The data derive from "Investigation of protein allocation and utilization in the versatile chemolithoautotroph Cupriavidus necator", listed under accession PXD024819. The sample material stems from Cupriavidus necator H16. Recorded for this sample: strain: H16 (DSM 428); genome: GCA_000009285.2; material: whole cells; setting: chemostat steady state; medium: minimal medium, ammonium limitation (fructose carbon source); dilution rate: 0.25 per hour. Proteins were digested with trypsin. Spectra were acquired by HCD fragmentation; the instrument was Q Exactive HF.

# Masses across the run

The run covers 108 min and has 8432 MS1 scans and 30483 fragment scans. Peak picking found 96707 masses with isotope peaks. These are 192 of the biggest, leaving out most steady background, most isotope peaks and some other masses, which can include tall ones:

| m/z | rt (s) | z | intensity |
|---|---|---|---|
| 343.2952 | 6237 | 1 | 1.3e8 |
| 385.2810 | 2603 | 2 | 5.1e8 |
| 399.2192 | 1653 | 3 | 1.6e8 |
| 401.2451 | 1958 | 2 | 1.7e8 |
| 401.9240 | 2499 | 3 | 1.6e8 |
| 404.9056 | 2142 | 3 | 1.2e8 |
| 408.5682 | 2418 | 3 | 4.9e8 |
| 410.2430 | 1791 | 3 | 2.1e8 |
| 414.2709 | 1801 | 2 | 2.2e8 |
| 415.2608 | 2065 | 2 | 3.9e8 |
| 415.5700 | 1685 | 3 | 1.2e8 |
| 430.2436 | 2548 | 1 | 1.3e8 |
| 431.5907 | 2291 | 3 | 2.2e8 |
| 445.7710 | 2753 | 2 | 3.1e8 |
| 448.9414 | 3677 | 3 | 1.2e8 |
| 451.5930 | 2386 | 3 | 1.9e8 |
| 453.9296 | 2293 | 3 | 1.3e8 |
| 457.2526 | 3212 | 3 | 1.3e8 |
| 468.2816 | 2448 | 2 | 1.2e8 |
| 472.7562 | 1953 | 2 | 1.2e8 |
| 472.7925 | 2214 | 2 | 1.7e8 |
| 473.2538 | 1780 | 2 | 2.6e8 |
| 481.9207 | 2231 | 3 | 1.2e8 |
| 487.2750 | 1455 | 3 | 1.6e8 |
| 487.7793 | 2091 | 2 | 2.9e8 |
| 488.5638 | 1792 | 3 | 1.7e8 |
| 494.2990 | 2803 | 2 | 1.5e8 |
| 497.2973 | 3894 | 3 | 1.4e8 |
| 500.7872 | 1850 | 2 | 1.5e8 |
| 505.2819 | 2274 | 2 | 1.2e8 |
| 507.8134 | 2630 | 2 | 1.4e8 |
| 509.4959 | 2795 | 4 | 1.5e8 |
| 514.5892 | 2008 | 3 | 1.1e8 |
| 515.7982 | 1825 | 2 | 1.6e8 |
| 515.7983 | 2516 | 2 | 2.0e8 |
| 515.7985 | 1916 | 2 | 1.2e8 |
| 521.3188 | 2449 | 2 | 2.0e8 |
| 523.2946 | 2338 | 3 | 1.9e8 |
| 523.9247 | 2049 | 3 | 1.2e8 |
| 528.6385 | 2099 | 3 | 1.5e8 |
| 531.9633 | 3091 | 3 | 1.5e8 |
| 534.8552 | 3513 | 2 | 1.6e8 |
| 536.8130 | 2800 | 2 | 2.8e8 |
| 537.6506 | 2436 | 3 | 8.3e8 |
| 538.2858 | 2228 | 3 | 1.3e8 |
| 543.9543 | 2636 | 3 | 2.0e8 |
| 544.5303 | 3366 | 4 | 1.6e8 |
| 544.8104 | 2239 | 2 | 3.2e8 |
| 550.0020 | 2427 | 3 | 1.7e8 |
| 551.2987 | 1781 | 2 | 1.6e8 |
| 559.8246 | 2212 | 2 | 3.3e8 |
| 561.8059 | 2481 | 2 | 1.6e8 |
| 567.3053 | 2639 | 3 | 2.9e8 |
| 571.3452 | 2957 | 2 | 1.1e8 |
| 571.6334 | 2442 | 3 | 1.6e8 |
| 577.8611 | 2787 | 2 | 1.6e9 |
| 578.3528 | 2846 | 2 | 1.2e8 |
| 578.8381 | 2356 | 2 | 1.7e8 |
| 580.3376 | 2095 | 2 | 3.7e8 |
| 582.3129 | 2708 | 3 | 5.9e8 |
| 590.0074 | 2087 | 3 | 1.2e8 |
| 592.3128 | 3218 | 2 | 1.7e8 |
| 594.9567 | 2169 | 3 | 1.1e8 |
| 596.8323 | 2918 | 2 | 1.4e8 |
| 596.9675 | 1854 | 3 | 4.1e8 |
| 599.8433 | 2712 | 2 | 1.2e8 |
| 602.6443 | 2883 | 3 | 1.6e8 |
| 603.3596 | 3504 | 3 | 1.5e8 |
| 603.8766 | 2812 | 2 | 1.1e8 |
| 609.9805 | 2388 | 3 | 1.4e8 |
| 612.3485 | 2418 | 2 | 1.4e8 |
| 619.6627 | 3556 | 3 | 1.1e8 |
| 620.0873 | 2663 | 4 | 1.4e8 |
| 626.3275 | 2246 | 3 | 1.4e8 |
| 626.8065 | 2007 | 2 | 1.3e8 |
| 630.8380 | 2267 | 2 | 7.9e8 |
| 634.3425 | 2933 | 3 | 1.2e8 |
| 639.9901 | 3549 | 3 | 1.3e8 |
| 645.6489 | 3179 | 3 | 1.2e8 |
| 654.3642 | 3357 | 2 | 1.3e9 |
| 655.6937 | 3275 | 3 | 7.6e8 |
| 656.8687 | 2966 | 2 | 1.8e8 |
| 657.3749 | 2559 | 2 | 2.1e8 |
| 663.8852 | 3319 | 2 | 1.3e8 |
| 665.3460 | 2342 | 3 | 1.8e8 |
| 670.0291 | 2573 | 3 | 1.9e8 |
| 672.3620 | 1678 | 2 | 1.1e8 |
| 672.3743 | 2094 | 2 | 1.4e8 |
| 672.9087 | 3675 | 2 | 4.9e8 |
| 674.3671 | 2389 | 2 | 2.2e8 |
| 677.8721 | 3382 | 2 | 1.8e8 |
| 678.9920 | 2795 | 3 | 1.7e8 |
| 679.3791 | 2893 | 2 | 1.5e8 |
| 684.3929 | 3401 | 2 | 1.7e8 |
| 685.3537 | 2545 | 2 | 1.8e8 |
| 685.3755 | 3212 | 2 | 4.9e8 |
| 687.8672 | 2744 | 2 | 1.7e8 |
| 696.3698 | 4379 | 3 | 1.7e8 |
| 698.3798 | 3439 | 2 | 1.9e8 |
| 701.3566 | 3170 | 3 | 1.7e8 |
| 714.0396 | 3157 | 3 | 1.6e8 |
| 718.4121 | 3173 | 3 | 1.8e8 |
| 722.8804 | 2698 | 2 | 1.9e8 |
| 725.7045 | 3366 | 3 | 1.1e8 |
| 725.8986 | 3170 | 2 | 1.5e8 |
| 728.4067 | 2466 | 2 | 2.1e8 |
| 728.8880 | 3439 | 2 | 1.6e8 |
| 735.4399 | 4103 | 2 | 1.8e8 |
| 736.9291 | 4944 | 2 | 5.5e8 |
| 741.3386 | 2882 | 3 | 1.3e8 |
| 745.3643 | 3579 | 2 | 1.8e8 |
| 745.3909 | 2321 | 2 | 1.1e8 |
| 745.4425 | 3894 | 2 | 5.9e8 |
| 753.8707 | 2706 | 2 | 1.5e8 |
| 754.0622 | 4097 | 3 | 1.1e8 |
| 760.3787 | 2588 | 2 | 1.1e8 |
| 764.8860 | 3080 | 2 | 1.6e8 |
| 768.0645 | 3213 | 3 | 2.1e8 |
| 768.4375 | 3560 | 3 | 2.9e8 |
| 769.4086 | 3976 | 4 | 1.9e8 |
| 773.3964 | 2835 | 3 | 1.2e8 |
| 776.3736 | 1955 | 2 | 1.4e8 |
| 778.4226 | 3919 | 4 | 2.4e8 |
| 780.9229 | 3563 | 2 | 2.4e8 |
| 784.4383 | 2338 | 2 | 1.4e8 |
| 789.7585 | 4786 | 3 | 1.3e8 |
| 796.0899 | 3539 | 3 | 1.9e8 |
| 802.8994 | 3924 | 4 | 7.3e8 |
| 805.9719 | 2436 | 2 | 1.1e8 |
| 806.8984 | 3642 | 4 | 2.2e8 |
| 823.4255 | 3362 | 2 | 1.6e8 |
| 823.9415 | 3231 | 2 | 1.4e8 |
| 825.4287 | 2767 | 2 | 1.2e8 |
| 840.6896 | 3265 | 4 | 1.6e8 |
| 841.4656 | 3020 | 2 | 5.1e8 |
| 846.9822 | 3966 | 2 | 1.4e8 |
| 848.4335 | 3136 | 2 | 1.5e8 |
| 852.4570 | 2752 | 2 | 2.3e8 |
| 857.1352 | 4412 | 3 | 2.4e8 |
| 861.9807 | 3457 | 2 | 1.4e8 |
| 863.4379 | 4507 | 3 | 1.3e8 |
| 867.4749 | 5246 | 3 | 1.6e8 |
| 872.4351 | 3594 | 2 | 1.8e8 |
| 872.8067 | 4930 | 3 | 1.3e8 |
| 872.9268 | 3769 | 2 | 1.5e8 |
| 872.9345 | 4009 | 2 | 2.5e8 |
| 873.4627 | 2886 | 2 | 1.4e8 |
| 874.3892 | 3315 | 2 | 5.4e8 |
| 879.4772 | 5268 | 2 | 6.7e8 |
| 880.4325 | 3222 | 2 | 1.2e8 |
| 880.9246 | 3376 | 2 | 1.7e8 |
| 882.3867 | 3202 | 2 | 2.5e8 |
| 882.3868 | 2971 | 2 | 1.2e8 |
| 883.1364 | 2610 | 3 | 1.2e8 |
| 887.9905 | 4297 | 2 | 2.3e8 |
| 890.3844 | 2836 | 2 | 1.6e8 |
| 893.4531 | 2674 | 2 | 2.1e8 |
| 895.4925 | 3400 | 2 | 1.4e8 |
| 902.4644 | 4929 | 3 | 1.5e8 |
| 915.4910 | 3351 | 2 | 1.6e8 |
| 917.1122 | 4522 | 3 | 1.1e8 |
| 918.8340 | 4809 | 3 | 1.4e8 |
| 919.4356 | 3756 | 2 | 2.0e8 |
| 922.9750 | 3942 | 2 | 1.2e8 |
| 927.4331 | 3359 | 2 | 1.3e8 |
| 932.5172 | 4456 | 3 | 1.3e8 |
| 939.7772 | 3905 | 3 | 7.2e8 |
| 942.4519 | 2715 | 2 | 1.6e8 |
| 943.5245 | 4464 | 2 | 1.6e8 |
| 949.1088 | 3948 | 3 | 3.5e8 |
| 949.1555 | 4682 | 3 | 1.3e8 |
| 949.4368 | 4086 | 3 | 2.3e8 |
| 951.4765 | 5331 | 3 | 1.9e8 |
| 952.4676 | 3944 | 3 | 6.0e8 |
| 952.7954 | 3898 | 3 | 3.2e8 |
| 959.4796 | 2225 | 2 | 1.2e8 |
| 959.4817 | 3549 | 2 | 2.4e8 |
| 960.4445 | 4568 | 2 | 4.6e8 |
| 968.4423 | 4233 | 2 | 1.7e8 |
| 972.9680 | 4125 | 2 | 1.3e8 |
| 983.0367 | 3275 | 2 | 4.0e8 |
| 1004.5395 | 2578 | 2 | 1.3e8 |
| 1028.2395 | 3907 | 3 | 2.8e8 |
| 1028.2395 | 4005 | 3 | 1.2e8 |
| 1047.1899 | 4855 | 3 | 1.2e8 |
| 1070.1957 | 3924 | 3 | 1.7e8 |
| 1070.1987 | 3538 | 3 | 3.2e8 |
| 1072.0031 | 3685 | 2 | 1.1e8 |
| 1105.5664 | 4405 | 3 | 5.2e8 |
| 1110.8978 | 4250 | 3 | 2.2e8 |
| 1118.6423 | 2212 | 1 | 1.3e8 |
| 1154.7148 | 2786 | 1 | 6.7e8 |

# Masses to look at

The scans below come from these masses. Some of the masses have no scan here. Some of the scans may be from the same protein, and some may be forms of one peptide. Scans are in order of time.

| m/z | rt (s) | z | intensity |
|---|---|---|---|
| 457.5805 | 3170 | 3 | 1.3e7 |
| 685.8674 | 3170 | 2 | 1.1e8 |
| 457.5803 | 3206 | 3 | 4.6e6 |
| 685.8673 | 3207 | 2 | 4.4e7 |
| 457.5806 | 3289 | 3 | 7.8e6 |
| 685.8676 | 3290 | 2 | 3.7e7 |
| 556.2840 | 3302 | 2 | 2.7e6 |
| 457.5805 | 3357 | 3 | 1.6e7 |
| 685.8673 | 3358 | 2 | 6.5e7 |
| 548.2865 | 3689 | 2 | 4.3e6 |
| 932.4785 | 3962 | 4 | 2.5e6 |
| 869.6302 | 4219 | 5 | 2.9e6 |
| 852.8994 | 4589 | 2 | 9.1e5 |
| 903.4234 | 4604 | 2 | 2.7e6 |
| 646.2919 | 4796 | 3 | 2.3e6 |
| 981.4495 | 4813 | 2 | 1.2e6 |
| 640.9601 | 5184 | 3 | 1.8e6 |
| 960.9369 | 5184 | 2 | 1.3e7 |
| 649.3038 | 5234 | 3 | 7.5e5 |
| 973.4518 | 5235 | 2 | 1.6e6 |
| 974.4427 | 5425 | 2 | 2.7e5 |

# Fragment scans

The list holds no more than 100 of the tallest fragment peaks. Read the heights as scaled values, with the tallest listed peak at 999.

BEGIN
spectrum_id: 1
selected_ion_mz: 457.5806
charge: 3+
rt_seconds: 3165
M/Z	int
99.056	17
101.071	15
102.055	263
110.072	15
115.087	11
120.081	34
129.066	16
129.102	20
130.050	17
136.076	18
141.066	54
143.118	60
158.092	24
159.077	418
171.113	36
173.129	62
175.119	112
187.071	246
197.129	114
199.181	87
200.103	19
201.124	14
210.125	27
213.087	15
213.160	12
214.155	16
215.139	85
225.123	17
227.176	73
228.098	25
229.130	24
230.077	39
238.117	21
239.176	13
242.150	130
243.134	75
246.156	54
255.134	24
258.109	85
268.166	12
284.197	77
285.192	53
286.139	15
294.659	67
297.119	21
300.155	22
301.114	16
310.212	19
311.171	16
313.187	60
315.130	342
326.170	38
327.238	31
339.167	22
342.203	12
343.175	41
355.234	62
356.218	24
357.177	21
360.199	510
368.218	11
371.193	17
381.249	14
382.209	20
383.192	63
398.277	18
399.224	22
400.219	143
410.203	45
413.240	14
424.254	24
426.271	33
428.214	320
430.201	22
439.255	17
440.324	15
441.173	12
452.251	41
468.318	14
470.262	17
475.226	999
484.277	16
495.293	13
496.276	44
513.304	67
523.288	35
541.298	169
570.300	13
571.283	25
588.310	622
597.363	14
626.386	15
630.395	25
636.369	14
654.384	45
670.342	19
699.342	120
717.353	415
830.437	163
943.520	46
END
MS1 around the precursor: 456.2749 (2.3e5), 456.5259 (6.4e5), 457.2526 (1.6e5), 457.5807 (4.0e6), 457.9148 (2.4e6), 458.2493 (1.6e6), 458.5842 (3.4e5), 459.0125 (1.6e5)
Proposed sequence: DAAGILLEIN[Deamidated]NAR [99%]
Protein: Ribulose bisphosphate carboxylase small subunit, plasmid (cbbS, Q59102)
Marked peaks:
  101.071 internal AG-CO
  102.055 imm. E
  129.066 internal AG
  143.118 internal GI-CO
  158.092 y1-NH3
  159.077 a2
  171.113 internal GI
  175.119 y1
  187.071 b2
  199.181 internal IL-CO
  200.103 internal AAG
  215.139 internal LE-CO
  225.123 internal LE-H2O
  227.176 internal IL
  229.130 y2-NH3
  230.077 internal N[Deamidated]N
  238.117 y4(2+)
  242.150 internal AGI
  243.134 internal LE
  246.156 y2
  258.109 b3
  284.197 internal GIL
  294.659 y5(2+)
  297.119 b4-H2O
  301.114 internal N[Deamidated]NA
  313.187 internal AAGI
  315.130 b4
  343.175 y3-NH3
  355.234 internal AGIL
  356.218 internal LLE
  360.199 y3
  400.219 a5
  410.203 b5-H2O
  428.214 b5
  475.226 y4
  513.304 a6
  523.288 b6-H2O
  541.298 b6
  571.283 y5-NH3
  588.310 y5
  626.386 a7
  636.369 b7-H2O
  654.384 b7
  699.342 y6-H2O
  717.353 y6
  830.437 y7
  943.520 y8

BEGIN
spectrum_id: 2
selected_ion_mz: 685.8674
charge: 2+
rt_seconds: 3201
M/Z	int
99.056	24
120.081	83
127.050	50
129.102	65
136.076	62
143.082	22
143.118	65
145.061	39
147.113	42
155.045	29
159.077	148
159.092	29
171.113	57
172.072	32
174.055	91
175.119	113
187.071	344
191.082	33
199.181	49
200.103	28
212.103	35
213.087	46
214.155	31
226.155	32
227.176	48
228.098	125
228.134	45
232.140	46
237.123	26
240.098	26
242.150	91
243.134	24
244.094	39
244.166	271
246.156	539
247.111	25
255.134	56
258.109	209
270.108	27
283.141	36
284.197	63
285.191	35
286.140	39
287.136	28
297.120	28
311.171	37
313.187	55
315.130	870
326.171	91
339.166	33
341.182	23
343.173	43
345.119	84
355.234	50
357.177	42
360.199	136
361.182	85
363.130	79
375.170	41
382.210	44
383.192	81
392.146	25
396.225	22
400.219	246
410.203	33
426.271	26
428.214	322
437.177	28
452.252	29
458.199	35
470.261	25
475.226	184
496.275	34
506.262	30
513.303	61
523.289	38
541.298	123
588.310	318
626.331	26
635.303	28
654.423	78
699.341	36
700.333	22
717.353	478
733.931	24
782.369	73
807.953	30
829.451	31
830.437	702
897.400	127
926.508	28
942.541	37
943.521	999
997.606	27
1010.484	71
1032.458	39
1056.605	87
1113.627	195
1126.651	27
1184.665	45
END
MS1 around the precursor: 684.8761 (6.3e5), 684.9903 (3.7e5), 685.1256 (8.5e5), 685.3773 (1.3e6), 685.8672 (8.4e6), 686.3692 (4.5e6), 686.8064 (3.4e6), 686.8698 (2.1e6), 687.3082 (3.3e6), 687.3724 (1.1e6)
The same neutral mass as scan 1, at another charge. Shared peaks include that scan's y1, y2, y3, y4, y5, y6, y7 and y8.
Proposed sequence: DAAGILLEIN[Deamidated]NAR [50%] / DAAGILLEINN[Deamidated]AR [50%]
Too few site-determining ions to place the modification firmly.
Protein: Ribulose bisphosphate carboxylase small subunit, plasmid (cbbS, Q59102)
Marked peaks for the first candidate:
  143.082 internal AA
  143.118 internal GI-CO
  159.077 a2
  171.113 internal GI
  175.119 y1
  187.071 b2
  199.181 internal IL-CO
  200.103 internal AAG
  227.176 internal IL
  240.098 b3-H2O
  242.150 internal AGI
  243.134 internal LE
  246.156 y2
  258.109 b3
  284.197 internal GIL
  287.136 a4
  297.120 b4-H2O
  313.187 internal AAGI
  315.130 b4
  343.173 y3-NH3
  355.234 internal AGIL
  360.199 y3
  400.219 a5
  410.203 b5-H2O
  428.214 b5
  458.199 y4-NH3
  475.226 y4
  513.303 a6
  523.289 b6-H2O
  541.298 b6
  588.310 y5
  699.341 y6-H2O
  700.333 y6-NH3
  717.353 y6
  830.437 y7
  943.521 y8
  1056.605 y9
  1113.627 y10
  1184.665 y11

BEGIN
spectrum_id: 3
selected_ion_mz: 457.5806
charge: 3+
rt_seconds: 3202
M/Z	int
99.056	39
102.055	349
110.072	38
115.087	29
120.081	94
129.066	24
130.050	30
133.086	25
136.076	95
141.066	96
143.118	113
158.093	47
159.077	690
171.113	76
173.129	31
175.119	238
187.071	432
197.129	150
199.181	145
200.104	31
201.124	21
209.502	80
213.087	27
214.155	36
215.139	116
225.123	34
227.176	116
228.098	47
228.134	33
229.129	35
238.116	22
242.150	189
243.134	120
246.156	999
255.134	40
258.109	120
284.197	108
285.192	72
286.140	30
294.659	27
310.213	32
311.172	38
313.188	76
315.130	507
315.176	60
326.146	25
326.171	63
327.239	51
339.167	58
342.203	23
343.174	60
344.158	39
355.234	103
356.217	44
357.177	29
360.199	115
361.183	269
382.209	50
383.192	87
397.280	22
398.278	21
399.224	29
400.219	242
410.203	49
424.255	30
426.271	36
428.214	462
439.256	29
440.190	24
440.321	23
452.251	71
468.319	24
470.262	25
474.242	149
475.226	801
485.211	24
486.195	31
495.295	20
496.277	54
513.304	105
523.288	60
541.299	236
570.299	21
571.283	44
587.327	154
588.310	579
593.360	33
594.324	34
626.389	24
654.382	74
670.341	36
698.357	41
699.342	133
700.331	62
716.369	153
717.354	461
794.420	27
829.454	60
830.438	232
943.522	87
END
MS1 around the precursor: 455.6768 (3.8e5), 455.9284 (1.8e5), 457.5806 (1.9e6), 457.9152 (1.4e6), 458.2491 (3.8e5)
The same precursor as scan 1. A modification may sit on another residue here, which would move the fragments between the two sites. Recurring here: that scan's y2, y4, y4(2+), y5, y5(2+), y6, y7 and y8.
Proposed sequence: DAAGILLEINN[Deamidated]AR [95%]
Protein: Ribulose bisphosphate carboxylase small subunit, plasmid (cbbS, Q59102)
Marked peaks:
  102.055 imm. E
  129.066 internal AG
  143.118 internal GI-CO
  158.093 y1-NH3
  159.077 a2
  171.113 internal GI
  175.119 y1
  187.071 b2
  199.181 internal IL-CO
  200.104 internal AAG
  215.139 internal LE-CO
  225.123 internal LE-H2O
  227.176 internal IL
  228.134 internal IN
  229.129 y2-NH3
  238.116 y4(2+)
  242.150 internal AGI
  243.134 internal LE
  246.156 y2
  258.109 b3
  284.197 internal GIL
  294.659 y5(2+)
  313.188 internal AAGI
  315.130 b4
  339.167 internal EIN-H2O
  343.174 y3-H2O
  344.158 y3-NH3
  355.234 internal AGIL
  356.217 internal LLE
  357.177 internal EIN
  361.183 y3
  397.280 internal GILL
  400.219 a5
  410.203 b5-H2O
  428.214 b5
  470.262 internal LEIN
  475.226 y4
  513.304 a6
  523.288 b6-H2O
  541.299 b6
  571.283 y5-NH3
  588.310 y5
  626.389 a7
  654.382 b7
  699.342 y6-H2O
  700.331 y6-NH3
  717.354 y6
  830.438 y7
  943.522 y8

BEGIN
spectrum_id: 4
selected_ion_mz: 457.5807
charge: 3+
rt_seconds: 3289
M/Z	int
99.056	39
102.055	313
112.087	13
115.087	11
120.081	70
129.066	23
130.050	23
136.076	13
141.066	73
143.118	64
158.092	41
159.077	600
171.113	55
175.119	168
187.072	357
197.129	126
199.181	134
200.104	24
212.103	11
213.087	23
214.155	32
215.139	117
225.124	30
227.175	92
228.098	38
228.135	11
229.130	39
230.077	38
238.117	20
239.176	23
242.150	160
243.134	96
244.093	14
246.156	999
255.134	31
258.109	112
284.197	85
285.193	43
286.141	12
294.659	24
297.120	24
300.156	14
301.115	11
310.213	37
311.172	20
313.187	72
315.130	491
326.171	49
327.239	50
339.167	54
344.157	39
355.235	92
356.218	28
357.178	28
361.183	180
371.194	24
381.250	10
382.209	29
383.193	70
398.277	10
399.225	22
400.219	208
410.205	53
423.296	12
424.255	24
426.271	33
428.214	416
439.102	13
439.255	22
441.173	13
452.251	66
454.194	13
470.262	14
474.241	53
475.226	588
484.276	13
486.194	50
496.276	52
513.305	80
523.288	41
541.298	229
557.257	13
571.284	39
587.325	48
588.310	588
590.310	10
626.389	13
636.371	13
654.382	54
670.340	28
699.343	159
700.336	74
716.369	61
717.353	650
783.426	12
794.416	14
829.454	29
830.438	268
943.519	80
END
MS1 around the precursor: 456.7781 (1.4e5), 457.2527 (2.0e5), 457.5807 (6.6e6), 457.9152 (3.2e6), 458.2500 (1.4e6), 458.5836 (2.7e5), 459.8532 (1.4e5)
The same precursor as scan 1, but 2 min later. A modification may sit on another residue here, which would move the fragments between the two sites. Recurring here: that scan's y2, y4, y4(2+), y5, y5(2+), y6, y7 and y8.
Proposed sequence: DAAGILLEINN[Deamidated]AR [99%]
Protein: Ribulose bisphosphate carboxylase small subunit, plasmid (cbbS, Q59102)
Marked peaks:
  102.055 imm. E
  112.087 imm. R-NH3
  129.066 internal AG
  143.118 internal GI-CO
  158.092 y1-NH3
  159.077 a2
  171.113 internal GI
  175.119 y1
  187.072 b2
  199.181 internal IL-CO
  200.104 internal AAG
  215.139 internal LE-CO
  225.124 internal LE-H2O
  227.175 internal IL
  228.135 internal IN
  229.130 y2-NH3
  230.077 internal NN[Deamidated]
  238.117 y4(2+)
  242.150 internal AGI
  243.134 internal LE
  246.156 y2
  258.109 b3
  284.197 internal GIL
  294.659 y5(2+)
  297.120 b4-H2O
  301.115 internal NN[Deamidated]A
  313.187 internal AAGI
  315.130 b4
  339.167 internal EIN-H2O
  344.157 y3-NH3
  355.235 internal AGIL
  356.218 internal LLE
  357.178 internal EIN
  361.183 y3
  400.219 a5
  410.205 b5-H2O
  428.214 b5
  470.262 internal LEIN
  475.226 y4
  513.305 a6
  523.288 b6-H2O
  541.298 b6
  571.284 y5-NH3
  588.310 y5
  626.389 a7
  636.371 b7-H2O
  654.382 b7
  699.343 y6-H2O
  717.353 y6
  783.426 b8
  830.438 y7
  943.519 y8

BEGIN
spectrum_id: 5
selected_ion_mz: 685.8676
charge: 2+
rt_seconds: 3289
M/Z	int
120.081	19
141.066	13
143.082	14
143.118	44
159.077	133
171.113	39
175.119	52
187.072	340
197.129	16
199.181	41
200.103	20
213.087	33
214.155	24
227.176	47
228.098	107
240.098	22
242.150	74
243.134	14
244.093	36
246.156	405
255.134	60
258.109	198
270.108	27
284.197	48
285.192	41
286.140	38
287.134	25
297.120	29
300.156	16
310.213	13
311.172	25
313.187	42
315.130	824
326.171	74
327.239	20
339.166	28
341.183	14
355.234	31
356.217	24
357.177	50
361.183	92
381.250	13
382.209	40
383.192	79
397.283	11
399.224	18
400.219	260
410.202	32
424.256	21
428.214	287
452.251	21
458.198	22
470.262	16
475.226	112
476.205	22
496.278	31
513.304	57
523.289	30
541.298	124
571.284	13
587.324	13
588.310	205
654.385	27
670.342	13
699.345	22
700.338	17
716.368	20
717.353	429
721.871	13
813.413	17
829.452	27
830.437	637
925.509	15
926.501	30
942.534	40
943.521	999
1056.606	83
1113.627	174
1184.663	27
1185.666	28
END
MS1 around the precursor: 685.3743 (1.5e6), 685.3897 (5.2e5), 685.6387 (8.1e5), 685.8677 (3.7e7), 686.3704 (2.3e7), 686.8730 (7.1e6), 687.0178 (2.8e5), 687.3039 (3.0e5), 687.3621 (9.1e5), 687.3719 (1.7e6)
Same neutral mass as scan 4, at another charge and at about the same time. Recurring here: that scan's y1, y2, y3, y4, y5, y6, y7 and y8.
Proposed sequence: DAAGILLEINN[Deamidated]AR [99%]
Protein: Ribulose bisphosphate carboxylase small subunit, plasmid (cbbS, Q59102)
Marked peaks:
  143.082 internal AA
  143.118 internal GI-CO
  159.077 a2
  171.113 internal GI
  175.119 y1
  187.072 b2
  199.181 internal IL-CO
  200.103 internal AAG
  227.176 internal IL
  240.098 b3-H2O
  242.150 internal AGI
  243.134 internal LE
  246.156 y2
  258.109 b3
  284.197 internal GIL
  287.134 a4
  297.120 b4-H2O
  313.187 internal AAGI
  315.130 b4
  339.166 internal EIN-H2O
  355.234 internal AGIL
  356.217 internal LLE
  357.177 internal EIN
  361.183 y3
  397.283 internal GILL
  400.219 a5
  410.202 b5-H2O
  428.214 b5
  458.198 y4-NH3
  470.262 internal LEIN
  475.226 y4
  513.304 a6
  523.289 b6-H2O
  541.298 b6
  571.284 y5-NH3
  588.310 y5
  654.385 b7
  699.345 y6-H2O
  717.353 y6
  813.413 y7-NH3
  830.437 y7
  925.509 y8-H2O
  926.501 y8-NH3
  943.521 y8
  1056.606 y9
  1113.627 y10
  1184.663 y11
  1185.666 y11 isotope

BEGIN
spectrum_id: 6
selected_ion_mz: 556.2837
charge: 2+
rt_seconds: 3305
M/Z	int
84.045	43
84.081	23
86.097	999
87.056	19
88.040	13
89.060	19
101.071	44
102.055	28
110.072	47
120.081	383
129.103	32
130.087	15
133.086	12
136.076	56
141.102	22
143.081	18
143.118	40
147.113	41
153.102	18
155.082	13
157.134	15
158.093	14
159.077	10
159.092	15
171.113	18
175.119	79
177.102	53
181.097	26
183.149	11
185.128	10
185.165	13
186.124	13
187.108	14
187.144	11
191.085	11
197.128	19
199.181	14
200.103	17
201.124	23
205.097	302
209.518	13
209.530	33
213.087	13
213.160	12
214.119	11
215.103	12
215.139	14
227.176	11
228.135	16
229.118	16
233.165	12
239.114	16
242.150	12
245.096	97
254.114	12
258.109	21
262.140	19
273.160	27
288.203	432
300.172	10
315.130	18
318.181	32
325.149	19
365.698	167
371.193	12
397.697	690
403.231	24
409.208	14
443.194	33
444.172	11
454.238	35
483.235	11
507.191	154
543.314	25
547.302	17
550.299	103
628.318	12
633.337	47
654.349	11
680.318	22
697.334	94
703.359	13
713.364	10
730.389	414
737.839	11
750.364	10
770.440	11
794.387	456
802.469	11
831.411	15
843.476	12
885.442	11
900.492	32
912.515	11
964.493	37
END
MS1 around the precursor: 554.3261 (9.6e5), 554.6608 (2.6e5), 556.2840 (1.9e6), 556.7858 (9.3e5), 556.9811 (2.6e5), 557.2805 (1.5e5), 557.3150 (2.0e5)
Proposed sequence: FGLPM[Oxidation]FDLR [99%]
Protein: Ribulose bisphosphate carboxylase small subunit, plasmid (cbbS, Q59102)
Marked peaks:
  86.097 imm. L/I
  88.040 imm. D
  120.081 imm. F
  143.118 internal GL-CO
  158.093 y1-NH3
  171.113 internal GL
  175.119 y1
  177.102 a2
  201.124 internal DL-CO
  205.097 b2
  229.118 internal DL
  245.096 internal PM[Oxidation]
  288.203 y2
  300.172 b3-H2O
  318.181 b3
  365.698 y6-CH4SO(2+)
  397.697 y6(2+)
  403.231 y3
  454.238 y7(2+)
  507.191 internal PM[Oxidation]FD
  550.299 y4
  633.337 y5-CH4SO
  697.334 y5
  730.389 y6-CH4SO
  794.387 y6
  843.476 y7-CH4SO
  900.492 y8-CH4SO
  964.493 y8

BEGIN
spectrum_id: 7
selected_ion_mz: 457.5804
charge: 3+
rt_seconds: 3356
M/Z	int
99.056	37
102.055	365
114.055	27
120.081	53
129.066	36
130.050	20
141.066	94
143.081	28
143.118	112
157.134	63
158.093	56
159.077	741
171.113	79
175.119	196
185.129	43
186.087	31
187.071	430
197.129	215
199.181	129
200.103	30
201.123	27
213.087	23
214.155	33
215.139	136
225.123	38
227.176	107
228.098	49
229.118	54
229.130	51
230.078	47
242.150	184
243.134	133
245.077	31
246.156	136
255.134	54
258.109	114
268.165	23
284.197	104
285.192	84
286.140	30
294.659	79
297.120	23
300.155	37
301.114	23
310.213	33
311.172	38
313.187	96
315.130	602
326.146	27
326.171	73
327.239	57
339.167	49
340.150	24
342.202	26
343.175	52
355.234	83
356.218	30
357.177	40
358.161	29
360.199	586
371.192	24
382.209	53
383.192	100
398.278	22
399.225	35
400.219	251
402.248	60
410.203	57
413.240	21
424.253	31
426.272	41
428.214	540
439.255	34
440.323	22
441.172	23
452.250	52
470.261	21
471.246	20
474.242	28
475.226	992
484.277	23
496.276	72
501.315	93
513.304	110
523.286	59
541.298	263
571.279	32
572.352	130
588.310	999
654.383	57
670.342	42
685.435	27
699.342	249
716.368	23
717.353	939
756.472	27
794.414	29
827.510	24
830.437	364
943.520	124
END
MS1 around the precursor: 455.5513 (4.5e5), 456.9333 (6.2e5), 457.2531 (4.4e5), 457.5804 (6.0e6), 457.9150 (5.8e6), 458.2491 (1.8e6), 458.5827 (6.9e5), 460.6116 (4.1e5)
Same precursor as scan 1, but 3 min later. The peaks in common include that scan's y2, y3, y4, y5, y5(2+), y6, y7 and y8.
Proposed sequence: DAAGILLEIN[Deamidated]NAR [99%]
Protein: Ribulose bisphosphate carboxylase small subunit, plasmid (cbbS, Q59102)
Marked peaks:
  102.055 imm. E
  129.066 internal AG
  143.081 internal AA
  143.118 internal GI-CO
  158.093 y1-NH3
  159.077 a2
  171.113 internal GI
  175.119 y1
  186.087 internal NA
  187.071 b2
  199.181 internal IL-CO
  200.103 internal AAG
  201.123 internal IN[Deamidated]-CO
  215.139 internal LE-CO
  225.123 internal LE-H2O
  227.176 internal IL
  229.118 internal IN[Deamidated]
  229.130 y2-NH3
  230.078 internal N[Deamidated]N
  242.150 internal AGI
  243.134 internal LE
  246.156 y2
  258.109 b3
  284.197 internal GIL
  294.659 y5(2+)
  297.120 b4-H2O
  301.114 internal N[Deamidated]NA
  313.187 internal AAGI
  315.130 b4
  340.150 internal EIN[Deamidated]-H2O
  343.175 y3-NH3
  355.234 internal AGIL
  356.218 internal LLE
  358.161 internal EIN[Deamidated]
  360.199 y3
  400.219 a5
  410.203 b5-H2O
  428.214 b5
  471.246 internal LEIN[Deamidated]
  475.226 y4
  513.304 a6
  523.286 b6-H2O
  541.298 b6
  571.279 y5-NH3
  588.310 y5
  654.383 b7
  699.342 y6-H2O
  717.353 y6
  830.437 y7
  943.520 y8

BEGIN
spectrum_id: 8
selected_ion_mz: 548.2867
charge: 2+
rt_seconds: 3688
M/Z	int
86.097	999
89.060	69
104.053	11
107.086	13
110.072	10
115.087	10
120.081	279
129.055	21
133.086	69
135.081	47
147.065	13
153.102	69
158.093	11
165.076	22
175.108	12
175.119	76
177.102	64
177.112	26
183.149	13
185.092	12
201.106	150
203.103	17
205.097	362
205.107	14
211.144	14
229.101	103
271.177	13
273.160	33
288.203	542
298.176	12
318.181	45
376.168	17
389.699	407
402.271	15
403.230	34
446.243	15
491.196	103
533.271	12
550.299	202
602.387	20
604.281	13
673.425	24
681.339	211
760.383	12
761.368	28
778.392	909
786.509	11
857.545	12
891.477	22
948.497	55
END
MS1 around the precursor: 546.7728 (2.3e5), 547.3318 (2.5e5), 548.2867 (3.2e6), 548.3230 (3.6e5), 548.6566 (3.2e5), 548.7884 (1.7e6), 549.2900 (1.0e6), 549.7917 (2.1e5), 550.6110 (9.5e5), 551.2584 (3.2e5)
Against scan 6, the neutral mass is about 15.99 Da lighter. The peaks in common include that scan's b2, b3, y1, y2, y3 and y4. Moved by the same mass, divided by the ion's charge: that scan's y5 to 681.339, y6 to 778.392, y6(2+) to 389.699, y7(2+) to 446.243, y8 to 948.497.
Proposed sequence: FGLPMFDLR [99%]
Protein: Ribulose bisphosphate carboxylase small subunit, plasmid (cbbS, Q59102)
Marked peaks:
  86.097 imm. L/I
  104.053 imm. M
  120.081 imm. F
  158.093 y1-NH3
  175.119 y1
  177.102 a2
  183.149 internal LP-CO
  201.106 internal PM-CO
  205.097 b2
  211.144 internal LP
  229.101 internal PM
  271.177 y2-NH3
  288.203 y2
  318.181 b3
  376.168 internal PMF
  389.699 y6(2+)
  403.230 y3
  446.243 y7(2+)
  491.196 internal PMFD
  533.271 y4-NH3
  550.299 y4
  604.281 internal PMFDL
  681.339 y5
  760.383 y6-H2O
  761.368 y6-NH3
  778.392 y6
  891.477 y7
  948.497 y8

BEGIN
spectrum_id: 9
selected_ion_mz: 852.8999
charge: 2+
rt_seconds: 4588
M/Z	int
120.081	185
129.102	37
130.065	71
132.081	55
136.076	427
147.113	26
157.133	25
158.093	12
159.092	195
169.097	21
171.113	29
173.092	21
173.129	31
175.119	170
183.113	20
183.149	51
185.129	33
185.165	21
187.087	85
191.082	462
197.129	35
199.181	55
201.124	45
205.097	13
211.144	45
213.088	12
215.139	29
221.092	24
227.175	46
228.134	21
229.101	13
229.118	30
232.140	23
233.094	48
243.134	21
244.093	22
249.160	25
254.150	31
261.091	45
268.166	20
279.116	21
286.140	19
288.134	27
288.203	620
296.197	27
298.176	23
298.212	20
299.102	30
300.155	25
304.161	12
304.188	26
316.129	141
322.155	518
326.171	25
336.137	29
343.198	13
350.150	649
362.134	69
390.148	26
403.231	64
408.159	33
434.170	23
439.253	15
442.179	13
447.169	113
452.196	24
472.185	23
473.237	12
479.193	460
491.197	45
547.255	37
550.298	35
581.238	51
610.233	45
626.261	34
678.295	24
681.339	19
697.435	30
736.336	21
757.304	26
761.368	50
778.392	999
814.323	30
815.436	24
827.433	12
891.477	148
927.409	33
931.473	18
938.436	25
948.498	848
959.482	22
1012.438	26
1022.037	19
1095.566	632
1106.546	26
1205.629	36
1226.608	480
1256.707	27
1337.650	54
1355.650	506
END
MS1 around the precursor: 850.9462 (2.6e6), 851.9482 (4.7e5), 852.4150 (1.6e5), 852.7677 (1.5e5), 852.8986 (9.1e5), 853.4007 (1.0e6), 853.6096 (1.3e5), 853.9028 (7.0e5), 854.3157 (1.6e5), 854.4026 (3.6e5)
Compared with scan 8, the neutral mass is about 609.23 Da heavier. Recurring here: scan 8's y1, y2, y3, y4, y5, y6, y7 and y8. Shifted by that mass: that scan's b2 to 814.323 (b6 here), b3 to 927.409 (b7 here).
Proposed sequence: YWEMFGLPMFDLR [99%]
Protein: Ribulose bisphosphate carboxylase small subunit, plasmid (cbbS, Q59102)
Marked peaks:
  120.081 imm. F
  136.076 imm. Y
  158.093 y1-NH3
  159.092 imm. W
  171.113 internal GL
  175.119 y1
  183.149 internal LP-CO
  201.124 internal DL-CO
  205.097 internal FG
  211.144 internal LP
  229.101 internal PM
  229.118 internal DL
  233.094 internal EM-CO
  261.091 internal EM
  268.166 internal GLP
  279.116 internal MF
  288.134 internal WE-CO
  288.203 y2
  316.129 internal WE
  322.155 a2
  336.137 internal MFG
  350.150 b2
  390.148 internal EMF-H2O
  403.231 y3
  408.159 internal EMF
  447.169 internal WEM
  479.193 b3
  491.197 internal PMFD
  550.298 y4
  610.233 b4
  681.339 y5
  757.304 b5
  761.368 y6-NH3
  778.392 y6
  814.323 b6
  891.477 y7
  927.409 b7
  931.473 y8-NH3
  948.498 y8
  1095.566 y9
  1226.608 y10
  1337.650 y11-H2O
  1355.650 y11

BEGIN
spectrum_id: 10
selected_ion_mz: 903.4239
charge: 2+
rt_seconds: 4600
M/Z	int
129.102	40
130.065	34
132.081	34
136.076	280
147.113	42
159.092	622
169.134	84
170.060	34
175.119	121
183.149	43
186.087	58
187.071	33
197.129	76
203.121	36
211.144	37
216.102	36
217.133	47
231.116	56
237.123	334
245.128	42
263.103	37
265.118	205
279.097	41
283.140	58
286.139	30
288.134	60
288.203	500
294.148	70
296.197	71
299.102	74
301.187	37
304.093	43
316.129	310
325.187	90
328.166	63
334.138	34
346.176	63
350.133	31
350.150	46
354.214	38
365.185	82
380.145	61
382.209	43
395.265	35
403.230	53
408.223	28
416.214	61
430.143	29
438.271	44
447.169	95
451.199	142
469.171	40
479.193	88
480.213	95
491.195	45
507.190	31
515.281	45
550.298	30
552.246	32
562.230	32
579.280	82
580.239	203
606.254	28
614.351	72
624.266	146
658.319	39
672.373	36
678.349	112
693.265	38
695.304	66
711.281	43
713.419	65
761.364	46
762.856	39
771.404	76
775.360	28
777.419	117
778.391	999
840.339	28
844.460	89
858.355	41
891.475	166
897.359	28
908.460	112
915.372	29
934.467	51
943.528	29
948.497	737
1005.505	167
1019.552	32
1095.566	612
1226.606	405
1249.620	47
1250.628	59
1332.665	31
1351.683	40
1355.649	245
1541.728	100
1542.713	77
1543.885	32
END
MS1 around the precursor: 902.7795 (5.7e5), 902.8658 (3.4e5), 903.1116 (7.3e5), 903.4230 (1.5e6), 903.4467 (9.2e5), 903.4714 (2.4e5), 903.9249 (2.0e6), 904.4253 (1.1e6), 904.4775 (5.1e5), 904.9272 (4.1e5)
Relative to scan 9, the neutral mass is about 101.05 Da heavier. The peaks in common include scan 9's y3, y4, y6, y7, y8, y9, y10 and y11. Shifted by that mass: scan 9's b2 to 451.199 (b3 here), b3 to 580.239 (b4 here), b4 to 711.281 (b5 here), b5 to 858.355 (b6 here), b6 to 915.372 (b7 here).
Proposed sequence: TYWEMFGLPMFDLR [99%]
Protein: Ribulose bisphosphate carboxylase small subunit, plasmid (cbbS, Q59102)
Marked peaks:
  136.076 imm. Y
  159.092 imm. W
  175.119 y1
  183.149 internal LP-CO
  211.144 internal LP
  237.123 a2
  263.103 internal FD
  265.118 b2
  288.134 internal WE-CO
  288.203 y2
  316.129 internal WE
  350.150 internal YW
  403.230 y3
  447.169 internal WEM
  451.199 b3
  479.193 internal YWE
  491.195 internal PMFD
  550.298 y4
  552.246 a4
  562.230 b4-H2O
  580.239 b4
  693.265 b5-H2O
  711.281 b5
  761.364 y6-NH3
  762.856 y12-NH3(2+)
  778.391 y6
  840.339 b6-H2O
  858.355 b6
  891.475 y7
  897.359 b7-H2O
  915.372 b7
  948.497 y8
  1095.566 y9
  1226.606 y10
  1355.649 y11
  1541.728 y12

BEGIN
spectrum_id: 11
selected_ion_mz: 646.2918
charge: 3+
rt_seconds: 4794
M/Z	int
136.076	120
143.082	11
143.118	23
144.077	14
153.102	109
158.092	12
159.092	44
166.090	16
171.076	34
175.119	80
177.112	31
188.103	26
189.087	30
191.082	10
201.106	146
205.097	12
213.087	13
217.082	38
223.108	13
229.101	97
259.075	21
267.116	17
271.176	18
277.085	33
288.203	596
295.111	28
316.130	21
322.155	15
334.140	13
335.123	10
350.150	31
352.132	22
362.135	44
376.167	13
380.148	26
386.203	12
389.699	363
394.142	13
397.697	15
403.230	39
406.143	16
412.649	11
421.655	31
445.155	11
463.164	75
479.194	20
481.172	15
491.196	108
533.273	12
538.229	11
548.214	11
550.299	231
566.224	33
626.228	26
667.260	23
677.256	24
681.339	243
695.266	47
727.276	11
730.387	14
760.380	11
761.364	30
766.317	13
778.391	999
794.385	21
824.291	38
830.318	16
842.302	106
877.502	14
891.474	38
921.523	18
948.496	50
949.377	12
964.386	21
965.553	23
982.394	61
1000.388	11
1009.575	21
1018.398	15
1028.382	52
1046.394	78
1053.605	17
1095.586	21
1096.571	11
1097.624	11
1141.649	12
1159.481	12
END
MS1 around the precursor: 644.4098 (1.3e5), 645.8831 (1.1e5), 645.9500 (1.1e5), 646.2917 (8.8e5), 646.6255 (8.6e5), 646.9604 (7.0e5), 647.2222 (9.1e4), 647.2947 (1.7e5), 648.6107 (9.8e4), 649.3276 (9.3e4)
Relative to scan 6, this peptide measures about 825.30 Da heavier. Recurring here: that scan's y1, y2, y3 and y4.
Proposed sequence: N[Deamidated]TYWEM[Oxidation]FGLPMFDLR [99%]
Protein: Ribulose bisphosphate carboxylase small subunit, plasmid (cbbS, Q59102)
Marked peaks:
  136.076 imm. Y
  158.092 y1-NH3
  159.092 imm. W
  175.119 y1
  189.087 a2
  201.106 internal PM-CO
  205.097 internal FG
  217.082 b2
  229.101 internal PM
  259.075 internal EM[Oxidation]-H2O
  267.116 internal M[Oxidation]F-CO
  271.176 y2-NH3
  277.085 internal EM[Oxidation]
  288.203 y2
  295.111 internal M[Oxidation]F
  316.130 internal WE
  322.155 internal YW-CO
  350.150 internal YW
  352.132 internal M[Oxidation]FG
  362.135 b3-H2O
  376.167 internal PMF
  380.148 b3
  386.203 y3-NH3
  389.699 y6(2+)
  394.142 internal MFD
  403.230 y3
  445.155 internal WEM[Oxidation]-H2O
  463.164 internal WEM[Oxidation]
  479.194 internal YWE
  481.172 internal EM[Oxidation]FG
  491.196 internal PMFD
  533.273 y4-NH3
  538.229 a4
  548.214 b4-H2O
  550.299 y4
  566.224 b4
  626.228 internal YWEM[Oxidation]
  677.256 b5-H2O
  681.339 y5
  695.266 b5
  760.380 y6-H2O
  761.364 y6-NH3
  778.391 y6
  824.291 b6-H2O
  842.302 b6
  891.474 y7
  948.496 y8
  982.394 b8-CH4SO
  1018.398 a8
  1028.382 b8-H2O
  1046.394 b8
  1159.481 b9

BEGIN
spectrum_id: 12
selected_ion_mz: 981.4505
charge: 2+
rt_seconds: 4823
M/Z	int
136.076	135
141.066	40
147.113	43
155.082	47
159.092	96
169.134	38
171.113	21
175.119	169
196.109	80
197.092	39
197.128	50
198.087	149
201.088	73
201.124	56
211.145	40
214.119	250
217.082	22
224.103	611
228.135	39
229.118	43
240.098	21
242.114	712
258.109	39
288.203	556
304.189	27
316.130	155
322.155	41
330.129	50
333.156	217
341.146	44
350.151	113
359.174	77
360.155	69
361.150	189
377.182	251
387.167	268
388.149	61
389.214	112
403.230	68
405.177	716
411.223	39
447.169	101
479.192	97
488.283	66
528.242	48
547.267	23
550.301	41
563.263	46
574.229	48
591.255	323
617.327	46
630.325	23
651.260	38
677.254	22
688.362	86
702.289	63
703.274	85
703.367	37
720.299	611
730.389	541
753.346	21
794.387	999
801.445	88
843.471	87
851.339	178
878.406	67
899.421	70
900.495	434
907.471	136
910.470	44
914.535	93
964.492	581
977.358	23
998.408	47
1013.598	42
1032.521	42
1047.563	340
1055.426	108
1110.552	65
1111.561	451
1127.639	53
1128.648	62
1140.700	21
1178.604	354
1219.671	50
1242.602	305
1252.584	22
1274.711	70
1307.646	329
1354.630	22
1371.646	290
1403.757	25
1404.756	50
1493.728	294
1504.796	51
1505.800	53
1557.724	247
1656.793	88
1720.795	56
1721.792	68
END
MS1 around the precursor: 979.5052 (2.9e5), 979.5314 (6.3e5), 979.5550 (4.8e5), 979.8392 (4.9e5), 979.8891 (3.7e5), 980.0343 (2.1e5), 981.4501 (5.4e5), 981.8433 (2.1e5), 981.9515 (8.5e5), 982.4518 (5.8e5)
Relative to scan 11, the neutral mass is about 25.03 Da heavier. Shared peaks include scan 11's y1, y2, y3 and y4. Shifted by that mass: scan 11's b2 to 242.114, b3 to 405.177, b4 to 591.255, b5 to 720.299.
Proposed sequence: [Delta:H(2)C(2)]-NTYWEMFGLPM[Oxidation]FDLR [85%]
Protein: Ribulose bisphosphate carboxylase small subunit, plasmid (cbbS, Q59102)
Marked peaks:
  136.076 imm. Y
  141.066 b1
  159.092 imm. W
  171.113 internal GL
  175.119 y1
  201.124 internal DL-CO
  211.145 internal LP
  214.119 a2
  224.103 b2-H2O
  229.118 internal DL
  242.114 b2
  288.203 y2
  316.130 internal WE
  322.155 internal YW-CO
  350.151 internal YW
  377.182 a3
  387.167 b3-H2O
  388.149 b3-NH3
  403.230 y3
  405.177 b3
  447.169 internal WEM
  479.192 internal YWE
  550.301 y4
  563.263 a4
  574.229 b4-NH3
  591.255 b4
  702.289 b5-H2O
  703.274 b5-NH3
  720.299 b5
  730.389 y6-CH4SO
  794.387 y6
  843.471 y7-CH4SO
  851.339 b6
  900.495 y8-CH4SO
  907.471 y7
  964.492 y8
  998.408 b7
  1047.563 y9-CH4SO
  1055.426 b8
  1111.561 y9
  1178.604 y10-CH4SO
  1242.602 y10
  1307.646 y11-CH4SO
  1371.646 y11
  1493.728 y12-CH4SO
  1557.724 y12
  1656.793 y13-CH4SO
  1720.795 y13
  1721.792 y13 isotope

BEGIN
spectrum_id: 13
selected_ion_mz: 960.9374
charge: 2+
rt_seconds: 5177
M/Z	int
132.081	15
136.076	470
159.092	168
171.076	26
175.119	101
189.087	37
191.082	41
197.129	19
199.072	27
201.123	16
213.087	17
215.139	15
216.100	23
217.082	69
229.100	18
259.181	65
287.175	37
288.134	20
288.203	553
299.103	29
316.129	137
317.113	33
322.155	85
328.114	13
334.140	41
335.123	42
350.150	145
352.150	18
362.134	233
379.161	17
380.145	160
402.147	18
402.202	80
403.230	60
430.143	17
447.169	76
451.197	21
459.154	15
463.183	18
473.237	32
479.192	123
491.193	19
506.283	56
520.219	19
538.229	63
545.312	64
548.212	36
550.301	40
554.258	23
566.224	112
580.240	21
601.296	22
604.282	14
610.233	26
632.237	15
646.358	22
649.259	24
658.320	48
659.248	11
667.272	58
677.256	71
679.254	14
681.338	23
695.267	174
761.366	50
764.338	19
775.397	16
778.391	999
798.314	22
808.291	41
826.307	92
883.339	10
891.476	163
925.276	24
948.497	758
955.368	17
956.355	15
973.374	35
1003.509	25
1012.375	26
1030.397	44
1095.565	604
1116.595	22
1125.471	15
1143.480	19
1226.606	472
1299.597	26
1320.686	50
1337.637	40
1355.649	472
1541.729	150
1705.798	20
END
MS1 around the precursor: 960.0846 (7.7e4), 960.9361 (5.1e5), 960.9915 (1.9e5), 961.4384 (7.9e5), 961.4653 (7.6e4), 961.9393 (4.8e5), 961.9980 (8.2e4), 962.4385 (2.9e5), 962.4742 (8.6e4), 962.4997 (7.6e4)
Relative to scan 11, this peptide measures about 15.99 Da lighter. The peaks in common include that scan's y1, y2, y3, y4, y5, y6, y7 and y8. Moved by the same mass: that scan's b6 to 826.307, b8 to 1030.397, b9 to 1143.480.
Proposed sequence: N[Deamidated]TYWEMFGLPMFDLR [99%]
Protein: Ribulose bisphosphate carboxylase small subunit, plasmid (cbbS, Q59102)
Marked peaks:
  136.076 imm. Y
  159.092 imm. W
  175.119 y1
  189.087 a2
  199.072 b2-H2O
  217.082 b2
  229.100 internal PM
  288.134 internal WE-CO
  288.203 y2
  316.129 internal WE
  322.155 internal YW-CO
  350.150 internal YW
  352.150 a3
  362.134 b3-H2O
  380.145 b3
  403.230 y3
  447.169 internal WEM
  451.197 internal TYW
  479.192 internal YWE
  491.193 internal PMFD
  538.229 a4
  548.212 b4-H2O
  550.301 y4
  566.224 b4
  580.240 internal TYWE
  604.282 internal PMFDL
  610.233 internal YWEM
  667.272 a5
  677.256 b5-H2O
  681.338 y5
  695.267 b5
  761.366 y6-NH3
  778.391 y6
  798.314 a6
  808.291 b6-H2O
  826.307 b6
  891.476 y7
  948.497 y8
  955.368 b7-H2O
  956.355 b7-NH3
  973.374 b7
  1030.397 b8
  1095.565 y9
  1125.471 b9-H2O
  1143.480 b9
  1226.606 y10
  1337.637 y11-H2O
  1355.649 y11
  1541.729 y12

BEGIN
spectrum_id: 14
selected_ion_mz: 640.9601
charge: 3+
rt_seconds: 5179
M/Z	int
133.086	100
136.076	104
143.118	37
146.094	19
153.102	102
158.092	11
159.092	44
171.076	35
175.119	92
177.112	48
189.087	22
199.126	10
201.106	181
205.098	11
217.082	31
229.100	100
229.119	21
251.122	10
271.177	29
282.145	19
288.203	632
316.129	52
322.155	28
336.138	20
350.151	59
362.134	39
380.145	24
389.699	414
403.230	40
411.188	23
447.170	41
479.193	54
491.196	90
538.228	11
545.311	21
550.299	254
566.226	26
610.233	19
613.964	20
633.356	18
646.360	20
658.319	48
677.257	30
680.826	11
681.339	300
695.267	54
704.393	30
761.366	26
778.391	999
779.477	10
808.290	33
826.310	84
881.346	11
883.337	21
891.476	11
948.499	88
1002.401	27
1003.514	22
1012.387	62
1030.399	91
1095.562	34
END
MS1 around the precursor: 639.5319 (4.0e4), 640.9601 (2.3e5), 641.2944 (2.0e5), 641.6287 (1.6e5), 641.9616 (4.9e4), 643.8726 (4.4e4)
Same neutral mass as scan 13, in a different charge state and at about the same time. Shared peaks include scan 13's y2, y3, y4, y5, y6, y7, y8 and y9.
Proposed sequence: N[Deamidated]TYWEMFGLPMFDLR [99%]
Protein: Ribulose bisphosphate carboxylase small subunit, plasmid (cbbS, Q59102)
Marked peaks:
  136.076 imm. Y
  158.092 y1-NH3
  159.092 imm. W
  175.119 y1
  189.087 a2
  201.106 internal PM-CO
  205.098 internal FG
  217.082 b2
  229.100 internal PM
  229.119 internal DL
  271.177 y2-NH3
  288.203 y2
  316.129 internal WE
  322.155 internal YW-CO
  336.138 internal MFG
  350.151 internal YW
  362.134 b3-H2O
  380.145 b3
  389.699 y6(2+)
  403.230 y3
  447.170 internal WEM
  479.193 internal YWE
  491.196 internal PMFD
  538.228 a4
  550.299 y4
  566.226 b4
  610.233 internal YWEM
  677.257 b5-H2O
  681.339 y5
  695.267 b5
  761.366 y6-NH3
  778.391 y6
  808.290 b6-H2O
  826.310 b6
  891.476 y7
  948.499 y8
  1002.401 a8
  1012.387 b8-H2O
  1030.399 b8
  1095.562 y9

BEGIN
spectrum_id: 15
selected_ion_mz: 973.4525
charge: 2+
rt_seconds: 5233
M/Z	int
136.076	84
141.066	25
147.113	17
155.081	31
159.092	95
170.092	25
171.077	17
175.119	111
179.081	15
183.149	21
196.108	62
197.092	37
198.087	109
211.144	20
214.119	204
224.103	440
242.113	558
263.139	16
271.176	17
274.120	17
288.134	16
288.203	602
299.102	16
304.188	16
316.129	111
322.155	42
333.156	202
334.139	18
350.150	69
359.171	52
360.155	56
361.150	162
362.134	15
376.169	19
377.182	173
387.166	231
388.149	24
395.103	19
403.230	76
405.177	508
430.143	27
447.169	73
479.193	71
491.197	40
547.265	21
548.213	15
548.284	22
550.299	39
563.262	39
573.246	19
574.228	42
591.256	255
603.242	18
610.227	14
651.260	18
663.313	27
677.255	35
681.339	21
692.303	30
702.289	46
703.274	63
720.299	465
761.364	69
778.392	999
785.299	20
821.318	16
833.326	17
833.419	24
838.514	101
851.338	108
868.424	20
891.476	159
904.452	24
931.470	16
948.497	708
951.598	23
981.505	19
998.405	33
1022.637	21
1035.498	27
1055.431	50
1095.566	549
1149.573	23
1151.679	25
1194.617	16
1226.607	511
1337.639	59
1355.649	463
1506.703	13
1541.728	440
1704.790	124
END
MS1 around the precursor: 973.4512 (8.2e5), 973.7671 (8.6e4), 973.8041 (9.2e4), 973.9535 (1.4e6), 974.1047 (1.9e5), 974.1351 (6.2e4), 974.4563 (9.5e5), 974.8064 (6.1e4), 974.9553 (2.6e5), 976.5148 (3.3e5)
Against scan 12, the neutral mass is about 16.00 Da lighter. Recurring here: scan 12's b5, b6, b7, b8, y1, y2, y3 and y4. Moved by the same mass: that scan's y6 to 778.392, y7 to 891.476, y8 to 948.497, y9 to 1095.566, y10 to 1226.607.
Proposed sequence: [Delta:H(2)C(2)]-NTYWEMFGLPMFDLR [85%]
Protein: Ribulose bisphosphate carboxylase small subunit, plasmid (cbbS, Q59102)
Marked peaks:
  136.076 imm. Y
  141.066 b1
  159.092 imm. W
  175.119 y1
  183.149 internal LP-CO
  211.144 internal LP
  214.119 a2
  224.103 b2-H2O
  242.113 b2
  271.176 y2-NH3
  288.134 internal WE-CO
  288.203 y2
  316.129 internal WE
  322.155 internal YW-CO
  350.150 internal YW
  376.169 internal PMF
  377.182 a3
  387.166 b3-H2O
  388.149 b3-NH3
  403.230 y3
  405.177 b3
  447.169 internal WEM
  479.193 internal YWE
  491.197 internal PMFD
  548.284 y9(2+)
  550.299 y4
  563.262 a4
  573.246 b4-H2O
  574.228 b4-NH3
  591.256 b4
  681.339 y5
  692.303 a5
  702.289 b5-H2O
  703.274 b5-NH3
  720.299 b5
  761.364 y6-NH3
  778.392 y6
  833.326 b6-H2O
  851.338 b6
  891.476 y7
  931.470 y8-NH3
  948.497 y8
  998.405 b7
  1055.431 b8
  1095.566 y9
  1226.607 y10
  1337.639 y11-H2O
  1355.649 y11
  1541.728 y12
  1704.790 y13

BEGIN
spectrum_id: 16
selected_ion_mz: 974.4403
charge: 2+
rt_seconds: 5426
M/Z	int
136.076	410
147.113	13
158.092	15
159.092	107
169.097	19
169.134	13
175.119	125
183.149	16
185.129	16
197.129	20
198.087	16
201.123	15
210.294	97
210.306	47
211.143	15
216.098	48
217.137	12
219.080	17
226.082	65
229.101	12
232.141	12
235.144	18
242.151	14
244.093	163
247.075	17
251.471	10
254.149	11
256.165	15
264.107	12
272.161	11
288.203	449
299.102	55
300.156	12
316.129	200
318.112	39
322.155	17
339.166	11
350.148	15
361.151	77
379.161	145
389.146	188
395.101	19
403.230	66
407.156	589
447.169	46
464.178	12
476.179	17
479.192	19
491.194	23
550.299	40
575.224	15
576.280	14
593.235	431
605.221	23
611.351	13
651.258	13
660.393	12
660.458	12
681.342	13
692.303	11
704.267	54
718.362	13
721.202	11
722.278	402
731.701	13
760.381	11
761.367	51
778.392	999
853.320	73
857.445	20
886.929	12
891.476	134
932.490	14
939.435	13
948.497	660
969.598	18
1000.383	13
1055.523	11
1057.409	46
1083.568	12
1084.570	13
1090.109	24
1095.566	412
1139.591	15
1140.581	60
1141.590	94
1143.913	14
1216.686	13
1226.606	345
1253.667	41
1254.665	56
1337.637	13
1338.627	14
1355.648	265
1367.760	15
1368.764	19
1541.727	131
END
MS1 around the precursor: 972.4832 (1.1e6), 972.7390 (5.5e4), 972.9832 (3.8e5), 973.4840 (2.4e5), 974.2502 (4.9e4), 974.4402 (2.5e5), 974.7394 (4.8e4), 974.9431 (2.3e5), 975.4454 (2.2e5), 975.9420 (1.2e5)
Compared with scan 15, this peptide measures about 1.98 Da heavier. The peaks in common include scan 15's y5, y6, y7, y8, y9, y10, y11 and y12. Moved by the same mass: that scan's b2 to 244.093, b3 to 407.156, b4 to 593.235, b5 to 722.278, b6 to 853.320.
Proposed sequence: [Formyl]-NTYWEMFGLPMFDLR [90%]
Protein: Ribulose bisphosphate carboxylase small subunit, plasmid (cbbS, Q59102)
Marked peaks:
  136.076 imm. Y
  158.092 y1-NH3
  159.092 imm. W
  175.119 y1
  183.149 internal LP-CO
  211.143 internal LP
  216.098 a2
  226.082 b2-H2O
  229.101 internal PM
  244.093 b2
  288.203 y2
  316.129 internal WE
  322.155 internal YW-CO
  350.148 internal YW
  379.161 a3
  389.146 b3-H2O
  403.230 y3
  407.156 b3
  447.169 internal WEM
  479.192 internal YWE
  491.194 internal PMFD
  550.299 y4
  575.224 b4-H2O
  593.235 b4
  681.342 y5
  704.267 b5-H2O
  722.278 b5
  760.381 y6-H2O
  761.367 y6-NH3
  778.392 y6
  853.320 b6
  891.476 y7
  948.497 y8
  1000.383 b7
  1057.409 b8
  1095.566 y9
  1226.606 y10
  1337.637 y11-H2O
  1338.627 y11-NH3
  1355.648 y11
  1541.727 y12

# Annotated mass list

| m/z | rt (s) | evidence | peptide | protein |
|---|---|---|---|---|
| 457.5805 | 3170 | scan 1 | DAAGILLEIN[Deamidated]NAR | cbbS |
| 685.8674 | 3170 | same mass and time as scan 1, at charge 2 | DAAGILLEIN[Deamidated]NAR | cbbS |
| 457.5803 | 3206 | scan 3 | DAAGILLEINN[Deamidated]AR | cbbS |
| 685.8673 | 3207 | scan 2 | DAAGILLEIN[Deamidated]NAR (site uncertain) | cbbS |
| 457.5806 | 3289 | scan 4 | DAAGILLEINN[Deamidated]AR | cbbS |
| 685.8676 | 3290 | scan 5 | DAAGILLEINN[Deamidated]AR | cbbS |
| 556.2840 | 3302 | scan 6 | FGLPM[Oxidation]FDLR | cbbS |
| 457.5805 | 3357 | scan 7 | DAAGILLEIN[Deamidated]NAR | cbbS |
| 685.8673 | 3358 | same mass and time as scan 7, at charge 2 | DAAGILLEIN[Deamidated]NAR | cbbS |
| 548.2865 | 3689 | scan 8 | FGLPMFDLR | cbbS |
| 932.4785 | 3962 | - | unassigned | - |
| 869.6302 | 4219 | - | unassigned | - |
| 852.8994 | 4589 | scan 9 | YWEMFGLPMFDLR | cbbS |
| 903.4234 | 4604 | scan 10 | TYWEMFGLPMFDLR | cbbS |
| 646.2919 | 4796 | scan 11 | N[Deamidated]TYWEM[Oxidation]FGLPMFDLR | cbbS |
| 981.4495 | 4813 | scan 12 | [Delta:H(2)C(2)]-NTYWEMFGLPM[Oxidation]FDLR | cbbS |
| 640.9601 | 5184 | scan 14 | N[Deamidated]TYWEMFGLPMFDLR | cbbS |
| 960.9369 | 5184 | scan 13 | N[Deamidated]TYWEMFGLPMFDLR | cbbS |
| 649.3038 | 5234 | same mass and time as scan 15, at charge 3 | [Delta:H(2)C(2)]-NTYWEMFGLPMFDLR | cbbS |
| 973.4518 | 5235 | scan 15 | [Delta:H(2)C(2)]-NTYWEMFGLPMFDLR | cbbS |
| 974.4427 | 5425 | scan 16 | [Formyl]-NTYWEMFGLPMFDLR | cbbS |

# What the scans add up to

- Scans 1, 2, 3, 4, 5, 6, 7, 8, 9, 10, 11, 12, 13, 14, 15 and 16: 5 peptides of Ribulose bisphosphate carboxylase small subunit, plasmid (cbbS, Q59102). These scans cover residues 45-72 of its 139 residues.